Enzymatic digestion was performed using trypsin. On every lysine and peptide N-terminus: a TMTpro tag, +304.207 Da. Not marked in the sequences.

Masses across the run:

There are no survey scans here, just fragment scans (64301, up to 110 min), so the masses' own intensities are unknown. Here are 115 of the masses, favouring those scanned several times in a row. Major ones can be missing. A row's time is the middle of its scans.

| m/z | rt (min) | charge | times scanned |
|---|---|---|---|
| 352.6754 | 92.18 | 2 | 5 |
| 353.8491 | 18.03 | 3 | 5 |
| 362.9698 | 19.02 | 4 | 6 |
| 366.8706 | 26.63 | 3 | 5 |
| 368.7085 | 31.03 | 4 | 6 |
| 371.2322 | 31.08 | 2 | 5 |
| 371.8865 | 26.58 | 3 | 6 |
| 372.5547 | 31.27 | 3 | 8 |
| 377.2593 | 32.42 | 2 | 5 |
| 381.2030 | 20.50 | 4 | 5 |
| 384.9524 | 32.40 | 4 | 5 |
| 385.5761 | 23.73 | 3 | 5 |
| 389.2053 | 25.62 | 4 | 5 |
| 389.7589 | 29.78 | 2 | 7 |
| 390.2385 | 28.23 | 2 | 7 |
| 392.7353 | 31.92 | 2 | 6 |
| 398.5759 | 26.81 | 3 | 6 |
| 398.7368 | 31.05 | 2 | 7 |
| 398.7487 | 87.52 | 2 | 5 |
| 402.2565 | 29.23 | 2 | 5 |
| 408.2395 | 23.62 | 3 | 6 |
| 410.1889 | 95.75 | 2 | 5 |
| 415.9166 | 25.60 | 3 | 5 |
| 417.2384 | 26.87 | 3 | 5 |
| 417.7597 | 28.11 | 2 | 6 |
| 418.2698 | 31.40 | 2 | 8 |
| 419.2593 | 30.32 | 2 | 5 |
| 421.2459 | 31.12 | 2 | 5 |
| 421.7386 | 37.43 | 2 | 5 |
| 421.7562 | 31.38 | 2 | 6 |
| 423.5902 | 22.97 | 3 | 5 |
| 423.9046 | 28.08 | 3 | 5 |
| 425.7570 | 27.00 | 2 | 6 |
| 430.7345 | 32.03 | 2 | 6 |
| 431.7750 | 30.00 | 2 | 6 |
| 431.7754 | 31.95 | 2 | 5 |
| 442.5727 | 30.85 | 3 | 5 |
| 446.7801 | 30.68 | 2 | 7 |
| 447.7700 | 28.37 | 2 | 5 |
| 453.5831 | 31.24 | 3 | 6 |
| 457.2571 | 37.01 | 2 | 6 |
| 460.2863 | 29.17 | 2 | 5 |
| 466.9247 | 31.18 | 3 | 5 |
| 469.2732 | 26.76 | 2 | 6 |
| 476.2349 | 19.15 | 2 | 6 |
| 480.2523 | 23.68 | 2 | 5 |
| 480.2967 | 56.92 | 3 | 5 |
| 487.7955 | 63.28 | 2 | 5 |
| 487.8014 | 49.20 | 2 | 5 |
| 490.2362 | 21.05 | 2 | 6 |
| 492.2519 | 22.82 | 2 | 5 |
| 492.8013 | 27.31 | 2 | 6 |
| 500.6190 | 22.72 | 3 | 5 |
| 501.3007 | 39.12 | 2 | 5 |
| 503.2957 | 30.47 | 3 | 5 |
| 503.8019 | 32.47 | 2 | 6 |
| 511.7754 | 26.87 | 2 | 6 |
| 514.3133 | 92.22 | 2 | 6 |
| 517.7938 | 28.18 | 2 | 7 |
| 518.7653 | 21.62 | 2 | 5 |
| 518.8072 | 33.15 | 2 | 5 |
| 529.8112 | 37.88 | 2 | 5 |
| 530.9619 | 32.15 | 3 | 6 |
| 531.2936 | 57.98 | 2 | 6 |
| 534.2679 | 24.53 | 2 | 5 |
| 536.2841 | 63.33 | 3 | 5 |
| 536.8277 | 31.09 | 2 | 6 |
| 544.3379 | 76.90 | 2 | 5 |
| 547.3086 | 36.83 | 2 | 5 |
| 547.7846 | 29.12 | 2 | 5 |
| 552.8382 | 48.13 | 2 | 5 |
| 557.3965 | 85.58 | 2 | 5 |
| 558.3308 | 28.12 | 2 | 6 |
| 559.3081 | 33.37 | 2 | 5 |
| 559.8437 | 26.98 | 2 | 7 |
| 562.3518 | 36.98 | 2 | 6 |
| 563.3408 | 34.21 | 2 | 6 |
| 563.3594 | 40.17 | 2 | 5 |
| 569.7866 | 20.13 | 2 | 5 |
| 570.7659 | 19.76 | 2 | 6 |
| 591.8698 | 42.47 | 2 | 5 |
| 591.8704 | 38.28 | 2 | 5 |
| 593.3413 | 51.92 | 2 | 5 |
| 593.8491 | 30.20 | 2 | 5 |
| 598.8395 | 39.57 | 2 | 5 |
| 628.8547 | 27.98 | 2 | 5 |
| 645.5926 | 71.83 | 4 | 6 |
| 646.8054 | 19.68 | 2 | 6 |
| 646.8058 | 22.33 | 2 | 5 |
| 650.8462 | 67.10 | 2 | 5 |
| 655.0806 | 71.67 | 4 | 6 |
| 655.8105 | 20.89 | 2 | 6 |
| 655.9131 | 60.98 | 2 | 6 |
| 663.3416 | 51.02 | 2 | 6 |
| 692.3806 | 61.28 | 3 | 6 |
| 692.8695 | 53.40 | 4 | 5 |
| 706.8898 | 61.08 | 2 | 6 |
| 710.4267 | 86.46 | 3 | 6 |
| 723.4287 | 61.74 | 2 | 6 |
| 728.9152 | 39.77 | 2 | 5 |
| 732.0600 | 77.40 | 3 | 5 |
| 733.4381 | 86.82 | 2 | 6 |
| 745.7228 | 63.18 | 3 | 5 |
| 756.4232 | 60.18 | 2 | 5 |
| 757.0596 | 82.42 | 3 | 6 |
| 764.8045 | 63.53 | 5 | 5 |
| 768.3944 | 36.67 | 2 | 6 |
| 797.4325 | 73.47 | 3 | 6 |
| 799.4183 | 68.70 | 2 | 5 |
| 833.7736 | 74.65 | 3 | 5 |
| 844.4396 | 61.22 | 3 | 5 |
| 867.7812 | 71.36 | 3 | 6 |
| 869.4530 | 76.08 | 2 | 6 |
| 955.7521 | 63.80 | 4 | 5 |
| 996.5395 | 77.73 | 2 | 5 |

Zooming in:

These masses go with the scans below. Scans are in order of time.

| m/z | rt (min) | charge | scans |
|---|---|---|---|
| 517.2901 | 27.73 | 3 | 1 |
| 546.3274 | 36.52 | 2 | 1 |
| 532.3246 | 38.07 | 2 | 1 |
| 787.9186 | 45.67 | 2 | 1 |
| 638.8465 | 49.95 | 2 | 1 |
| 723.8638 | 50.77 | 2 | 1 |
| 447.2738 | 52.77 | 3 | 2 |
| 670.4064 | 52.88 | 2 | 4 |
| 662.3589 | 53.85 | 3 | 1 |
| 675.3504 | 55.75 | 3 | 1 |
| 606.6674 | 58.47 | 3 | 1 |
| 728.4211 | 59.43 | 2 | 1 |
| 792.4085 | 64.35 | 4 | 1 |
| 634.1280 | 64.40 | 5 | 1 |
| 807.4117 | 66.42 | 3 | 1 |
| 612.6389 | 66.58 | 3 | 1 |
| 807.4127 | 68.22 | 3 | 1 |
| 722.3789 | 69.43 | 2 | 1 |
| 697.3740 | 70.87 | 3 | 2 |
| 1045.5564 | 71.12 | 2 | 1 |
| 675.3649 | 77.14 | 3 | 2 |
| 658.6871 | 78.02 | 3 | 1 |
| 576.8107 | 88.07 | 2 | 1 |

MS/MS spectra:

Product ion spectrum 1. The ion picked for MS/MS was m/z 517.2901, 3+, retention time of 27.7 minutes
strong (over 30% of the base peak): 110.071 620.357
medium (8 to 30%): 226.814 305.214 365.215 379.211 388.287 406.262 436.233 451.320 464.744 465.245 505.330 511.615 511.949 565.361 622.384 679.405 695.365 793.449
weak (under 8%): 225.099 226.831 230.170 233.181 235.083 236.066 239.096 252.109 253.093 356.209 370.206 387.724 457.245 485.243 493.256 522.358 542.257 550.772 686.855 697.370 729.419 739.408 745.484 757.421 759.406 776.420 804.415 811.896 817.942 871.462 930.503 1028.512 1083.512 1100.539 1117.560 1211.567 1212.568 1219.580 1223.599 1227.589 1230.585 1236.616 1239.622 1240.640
Fragment annotation:
m/z 110.071: Imm-H
m/z 225.099: int DH-CO
m/z 252.109: int HN
m/z 253.093: int DH
m/z 305.214: tag ion
m/z 370.206: b(4)-H2O^2
m/z 379.211: b(4)^2
m/z 406.262: b(1)
m/z 436.233: b(5)^2
m/z 451.320: y(1)
m/z 457.245: y(6)-NH3^2
m/z 464.744: b(6)^2
m/z 465.245: b(6)^2 M+1
m/z 493.256: b(7)^2
m/z 505.330: b(2)
m/z 511.615: precursor-NH3^3
m/z 511.949: precursor-NH3^3 M+1
m/z 565.361: y(2)
m/z 620.357: b(3)
m/z 622.384: y(3)
m/z 679.405: y(4)
m/z 729.419: a(4)
m/z 739.408: b(4)-H2O
m/z 757.421: b(4)
m/z 776.420: y(5)-NH3
m/z 793.449: y(5)
m/z 871.462: b(5)
m/z 930.503: y(6)
m/z 1028.512: y(7)-NH3
Proposed sequence: TVDHNGGNK
Posterior probability: 99%
Not ruled out: nothing close

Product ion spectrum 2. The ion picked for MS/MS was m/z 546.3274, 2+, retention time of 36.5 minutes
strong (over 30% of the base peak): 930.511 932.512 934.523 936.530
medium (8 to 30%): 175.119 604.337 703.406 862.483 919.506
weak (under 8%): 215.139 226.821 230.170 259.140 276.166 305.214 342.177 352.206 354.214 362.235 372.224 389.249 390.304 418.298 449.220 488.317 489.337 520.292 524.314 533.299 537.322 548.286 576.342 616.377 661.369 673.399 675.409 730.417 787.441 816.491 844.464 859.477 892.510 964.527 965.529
Fragment annotation:
m/z 175.119: y(1)
m/z 259.140: y(2)-NH3
m/z 276.166: y(2)
m/z 305.214: tag ion
m/z 362.235: b(1)
m/z 372.224: y(3)-NH3
m/z 389.249: y(3)
m/z 488.317: y(4)
m/z 533.299: b(4)
m/z 537.322: precursor-H2O^2
m/z 576.342: a(5)
m/z 604.337: b(5)
m/z 616.377: y(6)
m/z 673.399: y(7)
m/z 675.409: a(6)
m/z 703.406: b(6)
m/z 730.417: y(8)
m/z 816.491: b(7)
Proposed sequence: GGGGAVLTR
Posterior probability: 99%
Not ruled out: nothing close

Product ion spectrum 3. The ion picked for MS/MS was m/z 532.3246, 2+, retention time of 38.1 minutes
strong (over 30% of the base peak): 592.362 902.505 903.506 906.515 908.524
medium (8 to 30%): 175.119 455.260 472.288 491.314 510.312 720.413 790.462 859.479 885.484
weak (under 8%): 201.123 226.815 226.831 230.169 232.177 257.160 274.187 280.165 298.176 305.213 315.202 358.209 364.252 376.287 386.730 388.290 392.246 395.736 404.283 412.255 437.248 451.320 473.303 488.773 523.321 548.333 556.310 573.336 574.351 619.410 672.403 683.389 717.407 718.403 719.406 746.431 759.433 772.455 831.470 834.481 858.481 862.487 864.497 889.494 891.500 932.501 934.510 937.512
Fragment annotation:
m/z 175.119: y(1)
m/z 257.160: y(2)-NH3
m/z 274.187: y(2)
m/z 280.165: int VTP-H2O
m/z 298.176: int VTP
m/z 305.213: tag ion
m/z 358.209: y(3)-NH3
m/z 364.252: a(1)
m/z 392.246: b(1)
m/z 455.260: y(4)-NH3
m/z 472.288: y(4)
m/z 473.303: b(2)-H2O
m/z 491.314: b(2)
m/z 523.321: precursor-H2O^2
m/z 556.310: y(5)-NH3
m/z 573.336: y(5)
m/z 574.351: b(3)-H2O
m/z 592.362: b(3)
m/z 672.403: y(6)
m/z 772.455: b(5)-H2O
m/z 790.462: b(5)
Proposed sequence: SVTPTVR
Posterior probability: 98%
Not ruled out: nothing close

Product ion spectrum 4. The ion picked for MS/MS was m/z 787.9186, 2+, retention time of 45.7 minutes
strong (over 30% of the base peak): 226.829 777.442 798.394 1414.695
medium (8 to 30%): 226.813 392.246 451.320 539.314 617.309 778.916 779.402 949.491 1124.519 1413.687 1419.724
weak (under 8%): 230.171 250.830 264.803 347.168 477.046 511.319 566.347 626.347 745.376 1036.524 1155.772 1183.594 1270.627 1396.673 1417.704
Fragment annotation:
m/z 392.246: b(1)
m/z 451.320: y(1)
m/z 511.319: a(2)
m/z 539.314: b(2)
m/z 566.347: y(2)
m/z 626.347: b(3)
m/z 777.442: y(4)
m/z 778.916: precursor-H2O^2
m/z 779.402: precursor-NH3^2
m/z 798.394: b(5)
m/z 949.491: y(6)
m/z 1036.524: y(7)
m/z 1124.519: b(8)
m/z 1183.594: y(8)
Proposed sequence: SFSGDPNDK
Posterior probability: 99%
Not ruled out: nothing close

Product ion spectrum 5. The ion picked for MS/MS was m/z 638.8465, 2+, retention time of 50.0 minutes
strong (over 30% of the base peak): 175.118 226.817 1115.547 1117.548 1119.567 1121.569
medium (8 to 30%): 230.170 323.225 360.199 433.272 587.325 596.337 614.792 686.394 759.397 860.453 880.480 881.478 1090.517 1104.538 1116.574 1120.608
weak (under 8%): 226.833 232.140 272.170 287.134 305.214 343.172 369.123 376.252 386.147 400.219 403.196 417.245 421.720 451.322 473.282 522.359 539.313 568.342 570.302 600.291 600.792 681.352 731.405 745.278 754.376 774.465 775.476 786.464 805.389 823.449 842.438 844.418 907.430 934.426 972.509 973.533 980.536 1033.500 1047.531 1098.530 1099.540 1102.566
Fragment annotation:
m/z 175.118: y(1)
m/z 287.134: y(2)-NH3
m/z 305.214: tag ion
m/z 400.219: y(3)-NH3
m/z 417.245: y(3)
m/z 433.272: b(1)
m/z 568.342: a(2)
m/z 596.337: b(2)
m/z 681.352: y(5)
m/z 731.405: a(3)
m/z 759.397: b(3)
m/z 842.438: b(4)-H2O
m/z 844.418: y(6)
m/z 860.453: b(4)
m/z 973.533: b(5)
m/z 1102.566: b(6)
Proposed sequence: QYYTLER
Posterior probability: 99%
Not ruled out: nothing close

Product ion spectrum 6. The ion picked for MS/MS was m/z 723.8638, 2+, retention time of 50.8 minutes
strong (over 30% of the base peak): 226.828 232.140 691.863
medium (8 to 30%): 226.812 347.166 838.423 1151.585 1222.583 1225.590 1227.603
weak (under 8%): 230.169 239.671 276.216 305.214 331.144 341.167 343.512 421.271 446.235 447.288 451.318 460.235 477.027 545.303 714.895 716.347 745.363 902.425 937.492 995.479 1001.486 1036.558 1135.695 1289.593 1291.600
Fragment annotation:
m/z 232.140: y(2)
m/z 305.214: tag ion
m/z 347.166: y(3)
m/z 446.235: y(4)
m/z 545.303: y(5)
m/z 691.863: precursor-CH4SO^2
m/z 838.423: b(5)-CH4SO
m/z 902.425: b(5)
m/z 937.492: b(6)-CH4SO
m/z 995.479: y(9)
m/z 1001.486: b(6)
m/z 1036.558: b(7)-CH4SO
m/z 1151.585: b(8)-CH4SO
Proposed sequence: M(ox)SSFEVVN(deam)GR
Posterior probability: 99%
Not ruled out: nothing close

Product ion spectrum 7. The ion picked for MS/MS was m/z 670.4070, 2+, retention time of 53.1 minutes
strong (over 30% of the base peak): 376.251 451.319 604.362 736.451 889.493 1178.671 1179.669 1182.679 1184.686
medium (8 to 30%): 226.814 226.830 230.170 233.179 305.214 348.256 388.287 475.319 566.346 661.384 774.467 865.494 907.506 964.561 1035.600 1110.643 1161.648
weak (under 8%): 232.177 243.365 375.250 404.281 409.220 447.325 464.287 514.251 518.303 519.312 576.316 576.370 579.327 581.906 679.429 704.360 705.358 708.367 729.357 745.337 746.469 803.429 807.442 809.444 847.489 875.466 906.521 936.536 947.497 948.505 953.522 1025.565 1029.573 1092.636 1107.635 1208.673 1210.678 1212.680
Fragment annotation:
m/z 305.214: tag ion
m/z 348.256: a(1)
m/z 376.251: b(1)
m/z 447.325: a(2)
m/z 451.319: y(1)
m/z 475.319: b(2)
m/z 566.346: y(2)
m/z 576.370: a(3)
m/z 604.362: b(3)
m/z 661.384: b(4)
m/z 679.429: y(3)
m/z 736.451: y(4)
m/z 746.469: a(5)
m/z 774.467: b(5)
m/z 847.489: y(5)-H2O
m/z 865.494: y(5)
m/z 889.493: b(6)
m/z 964.561: y(6)
Proposed sequence: AVEGLDK
Posterior probability: 99%
Not ruled out: nothing close

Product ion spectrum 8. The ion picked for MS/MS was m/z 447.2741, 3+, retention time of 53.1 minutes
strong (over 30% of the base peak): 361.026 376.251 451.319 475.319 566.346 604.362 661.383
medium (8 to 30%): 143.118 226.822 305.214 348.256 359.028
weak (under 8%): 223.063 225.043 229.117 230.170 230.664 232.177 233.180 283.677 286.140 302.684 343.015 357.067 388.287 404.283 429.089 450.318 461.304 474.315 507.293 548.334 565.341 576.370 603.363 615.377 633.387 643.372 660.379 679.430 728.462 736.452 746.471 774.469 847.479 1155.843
Same neutral mass as scan 7, at another charge and at about the same time. Recurring here: that scan's b(2), b(3), b(4), b(5), y(1), y(2), y(3) and y(4).
Fragment annotation:
m/z 229.117: int VE
m/z 283.677: y(2)^2
m/z 286.140: int VEG
m/z 305.214: tag ion
m/z 348.256: a(1)
m/z 376.251: b(1)
m/z 451.319: y(1)
m/z 475.319: b(2)
m/z 548.334: y(2)-H2O
m/z 566.346: y(2)
m/z 576.370: a(3)
m/z 604.362: b(3)
m/z 633.387: a(4)
m/z 643.372: b(4)-H2O
m/z 661.383: b(4)
m/z 679.430: y(3)
m/z 736.452: y(4)
m/z 746.471: a(5)
m/z 774.469: b(5)
m/z 847.479: y(5)-H2O
Proposed sequence: AVEGLDK
Posterior probability: 98%
Not ruled out: nothing close

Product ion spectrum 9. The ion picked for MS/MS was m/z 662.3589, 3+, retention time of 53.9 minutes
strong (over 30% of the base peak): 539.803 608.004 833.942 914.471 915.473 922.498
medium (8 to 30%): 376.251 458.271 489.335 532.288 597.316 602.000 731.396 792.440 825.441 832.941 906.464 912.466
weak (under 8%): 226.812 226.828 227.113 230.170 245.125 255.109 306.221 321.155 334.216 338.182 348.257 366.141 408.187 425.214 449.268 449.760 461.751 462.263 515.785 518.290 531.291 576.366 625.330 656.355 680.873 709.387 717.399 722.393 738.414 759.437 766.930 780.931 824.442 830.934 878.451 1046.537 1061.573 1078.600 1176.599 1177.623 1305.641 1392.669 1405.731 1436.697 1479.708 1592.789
Fragment annotation:
m/z 321.155: y(2)-NH3
m/z 338.182: y(2)
m/z 348.257: a(1)
m/z 376.251: b(1)
m/z 408.187: y(3)-NH3
m/z 425.214: y(3)
m/z 461.751: y(8)^2
m/z 489.335: b(2)
m/z 531.291: y(9)-NH3^2
m/z 532.288: b(7)^2
m/z 539.803: y(9)^2
m/z 576.366: b(3)
m/z 597.316: y(10)^2
m/z 625.330: y(5)
m/z 656.355: precursor-H2O^3
m/z 680.873: b(10)^2
m/z 722.393: b(11)-H2O^2
m/z 731.396: b(11)^2
m/z 738.414: y(6)
m/z 780.931: b(12)^2
m/z 792.440: b(5)
m/z 824.442: b(13)^2
m/z 825.441: y(7)
m/z 922.498: y(8)
m/z 1046.537: b(7)-NH3
m/z 1061.573: y(9)-NH3
m/z 1078.600: y(9)
m/z 1176.599: y(10)-NH3
m/z 1305.641: y(11)-NH3
m/z 1392.669: y(12)-NH3
m/z 1479.708: y(13)-NH3
m/z 1592.789: y(14)-NH3
Proposed sequence: AISSEDRPSLTVSRY
Posterior probability: 99%
Not ruled out: nothing close

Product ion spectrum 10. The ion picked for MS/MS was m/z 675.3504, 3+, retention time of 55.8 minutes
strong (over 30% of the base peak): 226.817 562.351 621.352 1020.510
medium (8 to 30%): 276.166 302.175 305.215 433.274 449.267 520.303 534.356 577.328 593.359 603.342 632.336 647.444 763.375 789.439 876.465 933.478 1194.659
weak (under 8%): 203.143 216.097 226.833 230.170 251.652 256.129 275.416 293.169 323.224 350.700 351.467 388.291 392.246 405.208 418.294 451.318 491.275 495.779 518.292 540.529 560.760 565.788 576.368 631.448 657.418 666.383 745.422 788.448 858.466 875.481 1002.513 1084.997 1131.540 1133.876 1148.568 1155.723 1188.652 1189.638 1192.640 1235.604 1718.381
Fragment annotation:
m/z 216.097: int SQ
m/z 256.129: int PAS
m/z 276.166: y(2)
m/z 305.215: tag ion
m/z 405.208: y(3)
m/z 433.274: b(1)
m/z 518.292: y(4)
m/z 520.303: b(2)
m/z 565.788: y(10)-H2O^2
m/z 593.359: a(3)
m/z 603.342: b(3)-H2O
m/z 621.352: b(3)
m/z 632.336: y(5)
m/z 763.375: y(6)
m/z 789.439: b(5)
m/z 858.466: b(6)-H2O
m/z 876.465: b(6)
m/z 933.478: y(8)
m/z 1020.510: y(9)
m/z 1235.604: y(11)
Proposed sequence: QSTPASQSGLMNIETR
Posterior probability: 99%
Not ruled out: nothing close

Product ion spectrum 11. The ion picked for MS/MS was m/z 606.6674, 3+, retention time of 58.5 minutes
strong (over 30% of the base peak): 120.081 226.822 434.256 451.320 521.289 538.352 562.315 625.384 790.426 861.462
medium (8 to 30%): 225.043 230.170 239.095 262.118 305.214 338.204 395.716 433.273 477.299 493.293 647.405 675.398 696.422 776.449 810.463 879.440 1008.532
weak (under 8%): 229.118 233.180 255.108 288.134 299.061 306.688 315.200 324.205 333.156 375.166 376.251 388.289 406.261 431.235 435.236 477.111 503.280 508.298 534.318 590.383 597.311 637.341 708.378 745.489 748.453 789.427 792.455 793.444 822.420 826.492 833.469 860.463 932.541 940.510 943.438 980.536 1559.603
Fragment annotation:
m/z 120.081: Imm-F
m/z 229.118: int ID
m/z 262.118: int FN
m/z 305.214: tag ion
m/z 333.156: int AFN
m/z 433.273: b(1)
m/z 451.320: y(1)
m/z 534.318: a(2)
m/z 538.352: y(2)
m/z 562.315: b(2)
m/z 625.384: y(3)
m/z 647.405: a(3)
m/z 675.398: b(3)
m/z 696.422: y(4)
m/z 790.426: b(4)
m/z 792.455: y(5)-H2O
m/z 793.444: y(5)-NH3
m/z 810.463: y(5)
m/z 833.469: a(5)
m/z 861.462: b(5)
m/z 940.510: y(6)-NH3
m/z 980.536: a(6)
m/z 1008.532: b(6)
Proposed sequence: QEIDAFNASSK
Posterior probability: 99%
Not ruled out: nothing close

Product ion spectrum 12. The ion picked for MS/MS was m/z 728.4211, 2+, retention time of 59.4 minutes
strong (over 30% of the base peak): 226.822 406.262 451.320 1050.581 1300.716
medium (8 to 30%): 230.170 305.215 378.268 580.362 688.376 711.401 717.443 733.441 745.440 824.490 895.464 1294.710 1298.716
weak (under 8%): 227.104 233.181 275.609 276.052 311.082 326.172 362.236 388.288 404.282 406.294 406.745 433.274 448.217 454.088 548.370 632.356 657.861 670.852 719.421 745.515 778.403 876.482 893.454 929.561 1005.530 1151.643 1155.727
Fragment annotation:
m/z 305.215: tag ion
m/z 378.268: a(1)
m/z 406.262: b(1)
m/z 451.320: y(1)
m/z 580.362: y(2)
m/z 632.356: b(3)
m/z 711.401: y(3)
m/z 717.443: a(4)
m/z 719.421: precursor-H2O^2
m/z 745.440: b(4)
m/z 824.490: y(4)
m/z 876.482: b(5)
m/z 1005.530: b(6)
m/z 1050.581: y(6)
Proposed sequence: TPELMQ(deam)K
Posterior probability: 99%
Not ruled out: nothing close

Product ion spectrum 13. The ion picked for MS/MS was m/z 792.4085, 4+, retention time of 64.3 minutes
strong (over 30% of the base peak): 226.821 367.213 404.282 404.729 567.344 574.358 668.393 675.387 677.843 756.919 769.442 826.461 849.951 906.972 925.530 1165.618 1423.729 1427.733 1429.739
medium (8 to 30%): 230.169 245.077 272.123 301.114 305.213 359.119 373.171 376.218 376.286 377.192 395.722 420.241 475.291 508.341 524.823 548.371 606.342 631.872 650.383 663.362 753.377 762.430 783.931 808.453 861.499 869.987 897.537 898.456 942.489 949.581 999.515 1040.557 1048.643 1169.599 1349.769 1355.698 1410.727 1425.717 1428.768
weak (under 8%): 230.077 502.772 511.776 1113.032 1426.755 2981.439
Fragment annotation:
m/z 230.077: int ND
m/z 245.077: int DE
m/z 272.123: int GVD
m/z 301.114: int AND
m/z 305.213: tag ion
m/z 359.119: int DEN
m/z 373.171: int TGVD
m/z 376.286: a(1)
m/z 404.282: b(1)
m/z 475.291: y(6)^2
m/z 524.823: y(7)^2
m/z 548.371: y(2)
m/z 567.344: b(2)
m/z 574.358: y(8)^2
m/z 631.872: y(9)^2
m/z 650.383: b(3)-H2O
m/z 668.393: b(3)
m/z 675.387: y(10)^2
m/z 756.919: y(11)^2
m/z 769.442: b(4)
m/z 783.931: y(12)-NH3^2
m/z 808.453: b(5)-H2O
m/z 826.461: b(5)
m/z 849.951: y(13)^2
m/z 897.537: a(6)
m/z 898.456: y(14)-NH3^2
m/z 906.972: y(14)^2
m/z 925.530: b(6)
m/z 942.489: y(15)^2
m/z 949.581: y(6)
m/z 999.515: y(16)^2
m/z 1040.557: b(7)
m/z 1048.643: y(7)
m/z 1113.032: y(18)-NH3^2
m/z 1169.599: b(8)
m/z 1349.769: y(10)
Proposed sequence: VYTTGVDENANDAYSDVVSGTRPK
Posterior probability: 99%
Not ruled out: nothing close
Probably co-isolated: DGSVVVLGYTDR/2 at m/z 792.93, with b(4) 663.362, b(5) 762.430, b(6) 861.499, y(11) 1165.618

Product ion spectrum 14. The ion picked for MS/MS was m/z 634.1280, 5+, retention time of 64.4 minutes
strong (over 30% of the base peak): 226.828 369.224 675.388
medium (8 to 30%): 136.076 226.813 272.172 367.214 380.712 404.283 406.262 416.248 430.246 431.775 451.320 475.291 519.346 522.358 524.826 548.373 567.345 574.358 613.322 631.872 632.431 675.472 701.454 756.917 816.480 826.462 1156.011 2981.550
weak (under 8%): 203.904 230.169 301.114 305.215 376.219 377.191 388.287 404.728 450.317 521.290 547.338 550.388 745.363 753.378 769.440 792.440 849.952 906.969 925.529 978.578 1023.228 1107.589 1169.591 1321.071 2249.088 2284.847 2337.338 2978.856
Same neutral mass as scan 13, at another charge and at about the same time. The peaks in common include that scan's y(6)^2, y(7)^2, y(8)^2, y(9)^2, y(10)^2, y(11)^2, y(13)^2 and y(14)^2.
Fragment annotation:
m/z 136.076: Imm-Y
m/z 301.114: int AND
m/z 305.215: tag ion
m/z 404.283: b(1)
m/z 431.775: y(5)^2
m/z 451.320: y(1)
m/z 475.291: y(6)^2
m/z 524.826: y(7)^2
m/z 548.373: y(2)
m/z 567.345: b(2)
m/z 574.358: y(8)^2
m/z 631.872: y(9)^2
m/z 675.388: y(10)^2
m/z 756.917: y(11)^2
m/z 769.440: b(4)
m/z 792.440: y(12)^2
m/z 826.462: b(5)
m/z 849.952: y(13)^2
m/z 906.969: y(14)^2
m/z 925.529: b(6)
m/z 1169.591: b(8)
Proposed sequence: VYTTGVDENANDAYSDVVSGTRPK
Posterior probability: 99%
Not ruled out: nothing close

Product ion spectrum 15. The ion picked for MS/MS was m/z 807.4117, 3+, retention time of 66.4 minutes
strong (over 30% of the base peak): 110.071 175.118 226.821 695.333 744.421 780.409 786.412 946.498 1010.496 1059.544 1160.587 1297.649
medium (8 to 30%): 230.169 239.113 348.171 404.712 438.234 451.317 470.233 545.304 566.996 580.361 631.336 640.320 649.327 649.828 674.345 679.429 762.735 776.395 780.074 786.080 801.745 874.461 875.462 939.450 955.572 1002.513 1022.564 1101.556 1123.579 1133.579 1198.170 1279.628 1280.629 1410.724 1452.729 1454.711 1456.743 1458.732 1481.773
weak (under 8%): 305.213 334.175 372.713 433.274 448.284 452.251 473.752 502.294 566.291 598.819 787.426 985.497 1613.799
Fragment annotation:
m/z 110.071: Imm-H
m/z 175.118: y(1)
m/z 239.113: int HT
m/z 305.213: tag ion
m/z 452.251: b(1)
m/z 502.294: b(2)-CH4SO
m/z 545.304: y(4)
m/z 566.291: b(2)
m/z 631.336: b(3)-CH4SO
m/z 640.320: y(11)-H2O^2
m/z 649.327: y(11)^2
m/z 649.828: y(11)^2 M+1
m/z 674.345: y(5)
m/z 695.333: b(3)
m/z 744.421: b(4)-CH4SO
m/z 786.080: precursor-CH4SO^3
m/z 787.426: y(6)
m/z 874.461: y(7)
m/z 875.462: b(5)-CH4SO
m/z 939.450: b(5)
m/z 946.498: b(6)-CH4SO
m/z 985.497: y(8)-NH3
m/z 1002.513: y(8)
m/z 1010.496: b(6)
m/z 1059.544: y(9)
m/z 1123.579: b(7)
m/z 1160.587: y(10)
m/z 1279.628: y(11)-H2O
m/z 1280.629: y(11)-NH3
m/z 1297.649: y(11)
m/z 1410.724: y(12)
m/z 1481.773: y(13)
Proposed sequence: M(ox)NELMALHTGQSLEQIER
Posterior probability: 99%
Not ruled out: nothing close

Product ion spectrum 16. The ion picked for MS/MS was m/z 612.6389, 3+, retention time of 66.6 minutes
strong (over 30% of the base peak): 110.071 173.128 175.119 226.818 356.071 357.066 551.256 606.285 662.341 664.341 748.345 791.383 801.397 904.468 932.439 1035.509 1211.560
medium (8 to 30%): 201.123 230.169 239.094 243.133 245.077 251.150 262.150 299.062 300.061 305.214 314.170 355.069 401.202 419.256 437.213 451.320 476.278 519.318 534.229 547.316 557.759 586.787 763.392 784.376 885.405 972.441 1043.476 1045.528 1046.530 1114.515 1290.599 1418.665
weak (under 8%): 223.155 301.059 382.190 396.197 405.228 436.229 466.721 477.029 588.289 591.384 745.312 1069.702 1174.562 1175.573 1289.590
Fragment annotation:
m/z 110.071: Imm-H
m/z 175.119: y(1)
m/z 223.155: int HI-CO
m/z 243.133: int EI
m/z 245.077: int DE
m/z 251.150: int HI
m/z 305.214: tag ion
m/z 382.190: int IMH
m/z 401.202: y(6)^2
m/z 419.256: b(1)
m/z 437.213: y(3)
m/z 466.721: y(7)^2
m/z 476.278: b(2)
m/z 519.318: a(3)
m/z 534.229: y(4)-NH3
m/z 547.316: b(3)
m/z 551.256: y(4)
m/z 586.787: b(8)^2
m/z 662.341: b(4)
m/z 664.341: y(5)
m/z 763.392: a(5)
m/z 784.376: y(6)-NH3
m/z 791.383: b(5)
m/z 801.397: y(6)
m/z 904.468: b(6)
m/z 932.439: y(7)
m/z 1035.509: b(7)
m/z 1045.528: y(8)
m/z 1046.530: y(8) M+1
m/z 1174.562: y(9)
m/z 1175.573: y(9) M+1
m/z 1289.590: y(10)
m/z 1290.599: y(10) M+1
Proposed sequence: NGADEIMHINFDR
Posterior probability: 99%
Not ruled out: nothing close

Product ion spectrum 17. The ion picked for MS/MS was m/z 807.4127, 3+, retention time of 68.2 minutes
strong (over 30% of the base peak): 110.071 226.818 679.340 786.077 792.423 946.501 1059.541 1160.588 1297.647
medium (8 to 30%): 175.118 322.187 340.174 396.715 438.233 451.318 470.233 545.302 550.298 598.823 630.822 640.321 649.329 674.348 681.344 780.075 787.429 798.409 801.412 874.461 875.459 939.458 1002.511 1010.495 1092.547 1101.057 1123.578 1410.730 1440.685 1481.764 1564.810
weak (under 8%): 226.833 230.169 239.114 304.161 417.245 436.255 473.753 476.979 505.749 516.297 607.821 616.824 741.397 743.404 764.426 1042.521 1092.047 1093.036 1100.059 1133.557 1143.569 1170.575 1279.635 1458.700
Same precursor as scan 15, but 2 min later. A modification may sit on another residue here, which would move the fragments between the two sites. Shared peaks include that scan's y(7), y(8), y(9), y(10), y(11), y(11)^2, y(12) and y(13).
Fragment annotation:
m/z 110.071: Imm-H
m/z 175.118: y(1)
m/z 239.114: int HT
m/z 304.161: y(2)
m/z 322.187: int ALH
m/z 417.245: y(3)
m/z 436.255: b(1)
m/z 545.302: y(4)
m/z 550.298: b(2)
m/z 630.822: b(8)^2
m/z 640.321: y(11)-H2O^2
m/z 649.329: y(11)^2
m/z 674.348: y(5)
m/z 679.340: b(3)
m/z 681.344: b(9)^2
m/z 764.426: a(4)
m/z 786.077: precursor-CH4SO^3
m/z 787.429: y(6)
m/z 792.423: b(4)
m/z 801.412: precursor-H2O^3
m/z 874.461: y(7)
m/z 875.459: b(5)-CH4SO
m/z 939.458: b(5)
m/z 946.501: b(6)-CH4SO
m/z 1002.511: y(8)
m/z 1010.495: b(6)
m/z 1042.521: y(9)-NH3
m/z 1059.541: y(9)
m/z 1123.578: b(7)
m/z 1143.569: y(10)-NH3
m/z 1160.588: y(10)
m/z 1279.635: y(11)-H2O
m/z 1297.647: y(11)
m/z 1410.730: y(12)
m/z 1481.764: y(13)
m/z 1564.810: y(14)-CH4SO
Proposed sequence: MNELM(ox)ALHTGQSLEQIER
Posterior probability: 99%
Not ruled out: nothing close

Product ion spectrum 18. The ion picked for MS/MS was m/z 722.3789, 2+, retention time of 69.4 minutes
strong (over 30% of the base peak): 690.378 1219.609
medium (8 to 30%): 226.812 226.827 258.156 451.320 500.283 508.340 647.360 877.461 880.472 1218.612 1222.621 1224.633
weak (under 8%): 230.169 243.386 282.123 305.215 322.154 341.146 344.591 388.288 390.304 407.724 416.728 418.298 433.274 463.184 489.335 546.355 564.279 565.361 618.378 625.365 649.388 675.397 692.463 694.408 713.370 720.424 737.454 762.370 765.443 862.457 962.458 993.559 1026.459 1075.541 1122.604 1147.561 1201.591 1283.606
Fragment annotation:
m/z 258.156: y(2)-CH4SO
m/z 305.215: tag ion
m/z 322.154: y(2)
m/z 390.304: a(1)
m/z 418.298: b(1)
m/z 489.335: b(2)
m/z 500.283: y(4)-CH4SO
m/z 564.279: y(4)
m/z 618.378: b(3)
m/z 690.378: precursor-CH4SO^2
m/z 713.370: precursor-H2O^2
m/z 737.454: a(4)
m/z 765.443: b(4)
m/z 862.457: b(5)-H2O
m/z 880.472: b(5)
m/z 962.458: y(8)-CH4SO
m/z 993.559: b(6)
m/z 1026.459: y(8)
m/z 1122.604: b(7)
Proposed sequence: IAEFDLEM(ox)R
Posterior probability: 99%
Not ruled out: nothing close

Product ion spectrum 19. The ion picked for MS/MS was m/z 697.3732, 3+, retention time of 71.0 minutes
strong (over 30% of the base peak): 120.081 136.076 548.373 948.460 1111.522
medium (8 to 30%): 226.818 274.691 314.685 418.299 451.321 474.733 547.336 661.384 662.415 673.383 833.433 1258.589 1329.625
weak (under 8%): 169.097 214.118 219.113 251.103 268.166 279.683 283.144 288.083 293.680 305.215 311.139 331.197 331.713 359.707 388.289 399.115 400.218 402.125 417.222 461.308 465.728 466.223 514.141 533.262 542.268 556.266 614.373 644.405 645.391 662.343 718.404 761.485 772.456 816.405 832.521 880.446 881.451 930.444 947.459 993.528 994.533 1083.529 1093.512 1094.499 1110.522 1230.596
Fragment annotation:
m/z 120.081: Imm-F
m/z 136.076: Imm-Y
m/z 214.118: int VN
m/z 219.113: int FA
m/z 274.691: y(2)^2
m/z 283.144: int YF-CO
m/z 288.083: int GDD
m/z 305.215: tag ion
m/z 311.139: int YF
m/z 331.713: y(3)^2
m/z 402.125: int NGDD
m/z 418.299: b(1)
m/z 451.321: y(1)
m/z 547.336: b(2)
m/z 548.373: y(2)
m/z 644.405: y(3)-H2O
m/z 645.391: y(3)-NH3
m/z 661.384: b(3)
m/z 662.415: y(3)
m/z 718.404: b(4)
m/z 761.485: y(4)
m/z 816.405: b(5)-NH3
m/z 832.521: y(5)
m/z 833.433: b(5)
m/z 930.444: b(6)-H2O
m/z 948.460: b(6)
m/z 1083.529: a(7)
m/z 1093.512: b(7)-H2O
m/z 1094.499: b(7)-NH3
m/z 1111.522: b(7)
m/z 1230.596: a(8)
m/z 1258.589: b(8)
m/z 1329.625: b(9)
Proposed sequence: LENGDDYFAVNPK
Posterior probability: 99%
Not ruled out: nothing close

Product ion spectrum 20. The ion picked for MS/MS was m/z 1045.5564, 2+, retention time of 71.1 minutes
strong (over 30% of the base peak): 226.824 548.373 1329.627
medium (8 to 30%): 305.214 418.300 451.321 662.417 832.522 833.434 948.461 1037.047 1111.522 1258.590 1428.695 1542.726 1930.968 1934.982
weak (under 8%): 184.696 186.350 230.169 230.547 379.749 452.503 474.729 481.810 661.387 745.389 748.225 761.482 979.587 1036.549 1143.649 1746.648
The same neutral mass as scan 19, in a different charge state and at about the same time. The peaks in common include that scan's b(7), b(8), b(9), y(1), y(2), y(3), y(4) and y(5).
Fragment annotation:
m/z 305.214: tag ion
m/z 418.300: b(1)
m/z 451.321: y(1)
m/z 548.373: y(2)
m/z 661.387: b(3)
m/z 662.417: y(3)
m/z 761.482: y(4)
m/z 832.522: y(5)
m/z 833.434: b(5)
m/z 948.461: b(6)
m/z 979.587: y(6)
m/z 1036.549: precursor-H2O^2
m/z 1037.047: precursor-NH3^2
m/z 1111.522: b(7)
m/z 1258.590: b(8)
m/z 1329.627: b(9)
m/z 1428.695: b(10)
m/z 1542.726: b(11)
Proposed sequence: LENGDDYFAVNPK
Posterior probability: 99%
Not ruled out: nothing close

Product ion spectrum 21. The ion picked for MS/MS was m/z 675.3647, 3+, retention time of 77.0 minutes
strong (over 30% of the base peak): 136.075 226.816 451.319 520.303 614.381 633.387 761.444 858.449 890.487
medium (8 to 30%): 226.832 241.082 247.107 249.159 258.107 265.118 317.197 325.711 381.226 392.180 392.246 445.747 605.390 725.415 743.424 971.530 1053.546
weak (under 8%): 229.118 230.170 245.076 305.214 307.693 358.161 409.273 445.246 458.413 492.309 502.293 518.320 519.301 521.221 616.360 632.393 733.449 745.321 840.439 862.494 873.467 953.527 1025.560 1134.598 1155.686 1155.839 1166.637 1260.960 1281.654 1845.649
Fragment annotation:
m/z 136.075: Imm-Y
m/z 229.118: int LD
m/z 245.076: int DE
m/z 258.107: int QE
m/z 305.214: tag ion
m/z 307.693: y(2)^2
m/z 358.161: int LDE
m/z 392.180: int YLD
m/z 392.246: b(1)
m/z 451.319: y(1)
m/z 492.309: a(2)
m/z 502.293: b(2)-H2O
m/z 520.303: b(2)
m/z 521.221: int EYLD
m/z 605.390: a(3)
m/z 614.381: y(2)
m/z 616.360: b(3)-NH3
m/z 633.387: b(3)
m/z 725.415: y(3)-H2O
m/z 733.449: a(4)
m/z 743.424: y(3)
m/z 761.444: b(4)
m/z 840.439: y(4)-H2O
m/z 858.449: y(4)
m/z 862.494: a(5)
m/z 873.467: b(5)-NH3
m/z 890.487: b(5)
m/z 953.527: y(5)-H2O
m/z 971.530: y(5)
m/z 1025.560: a(6)
m/z 1053.546: b(6)
m/z 1134.598: y(6)
m/z 1166.637: b(7)
m/z 1281.654: b(8)
Proposed sequence: SQIQEYLDEYK
Posterior probability: 99%
Not ruled out: nothing close

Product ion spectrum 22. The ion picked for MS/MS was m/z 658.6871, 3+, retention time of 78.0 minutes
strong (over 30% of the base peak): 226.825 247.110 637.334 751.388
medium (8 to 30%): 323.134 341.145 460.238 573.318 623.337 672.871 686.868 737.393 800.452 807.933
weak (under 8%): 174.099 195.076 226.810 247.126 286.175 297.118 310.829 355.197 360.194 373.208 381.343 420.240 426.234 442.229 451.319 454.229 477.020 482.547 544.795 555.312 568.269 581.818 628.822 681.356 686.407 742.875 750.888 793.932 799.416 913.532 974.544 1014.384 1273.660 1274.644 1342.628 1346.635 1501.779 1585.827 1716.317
Fragment annotation:
m/z 247.110: y(2)
m/z 360.194: y(3)
m/z 420.240: b(1)
m/z 544.795: b(7)^2
m/z 628.822: b(9)-NH3^2
m/z 637.334: b(9)^2
m/z 686.868: b(10)^2
m/z 742.875: b(11)-NH3^2
m/z 751.388: b(11)^2
m/z 799.416: b(12)-NH3^2
m/z 807.933: b(12)^2
m/z 974.544: b(6)
m/z 1273.660: b(9)
m/z 1501.779: b(11)
Proposed sequence: DRPMAVNGQVEILPM
Posterior probability: 99%
Not ruled out: nothing close

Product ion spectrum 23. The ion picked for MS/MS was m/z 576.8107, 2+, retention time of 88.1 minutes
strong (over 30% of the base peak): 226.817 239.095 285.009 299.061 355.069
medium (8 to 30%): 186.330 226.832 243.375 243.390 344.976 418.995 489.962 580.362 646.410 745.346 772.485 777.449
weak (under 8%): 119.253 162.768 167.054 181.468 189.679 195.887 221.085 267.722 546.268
Fragment annotation: nothing assigned
Proposed sequence: no peptide assigned

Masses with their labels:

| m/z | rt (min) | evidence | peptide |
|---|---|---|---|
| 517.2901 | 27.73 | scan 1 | TVDHNGGNK |
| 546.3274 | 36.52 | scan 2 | GGGGAVLTR |
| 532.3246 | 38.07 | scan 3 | SVTPTVR |
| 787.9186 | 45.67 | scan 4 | SFSGDPNDK |
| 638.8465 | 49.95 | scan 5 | QYYTLER |
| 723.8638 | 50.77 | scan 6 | M(ox)SSFEVVN(deam)GR |
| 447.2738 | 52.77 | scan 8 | AVEGLDK |
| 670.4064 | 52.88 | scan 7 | AVEGLDK |
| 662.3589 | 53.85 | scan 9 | AISSEDRPSLTVSRY |
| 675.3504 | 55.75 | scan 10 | QSTPASQSGLMNIETR |
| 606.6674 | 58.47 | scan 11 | QEIDAFNASSK |
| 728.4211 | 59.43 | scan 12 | TPELMQ(deam)K |
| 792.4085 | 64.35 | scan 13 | VYTTGVDENANDAYSDVVSGTRPK |
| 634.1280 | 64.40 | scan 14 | VYTTGVDENANDAYSDVVSGTRPK |
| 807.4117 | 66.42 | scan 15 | M(ox)NELMALHTGQSLEQIER |
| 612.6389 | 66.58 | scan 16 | NGADEIMHINFDR |
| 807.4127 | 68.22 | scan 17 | MNELM(ox)ALHTGQSLEQIER |
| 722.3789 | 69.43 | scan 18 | IAEFDLEM(ox)R |
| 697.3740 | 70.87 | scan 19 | LENGDDYFAVNPK |
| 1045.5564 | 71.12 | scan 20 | LENGDDYFAVNPK |
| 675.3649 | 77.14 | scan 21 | SQIQEYLDEYK |
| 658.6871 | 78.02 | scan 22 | DRPMAVNGQVEILPM |
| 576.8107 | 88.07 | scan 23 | unassigned |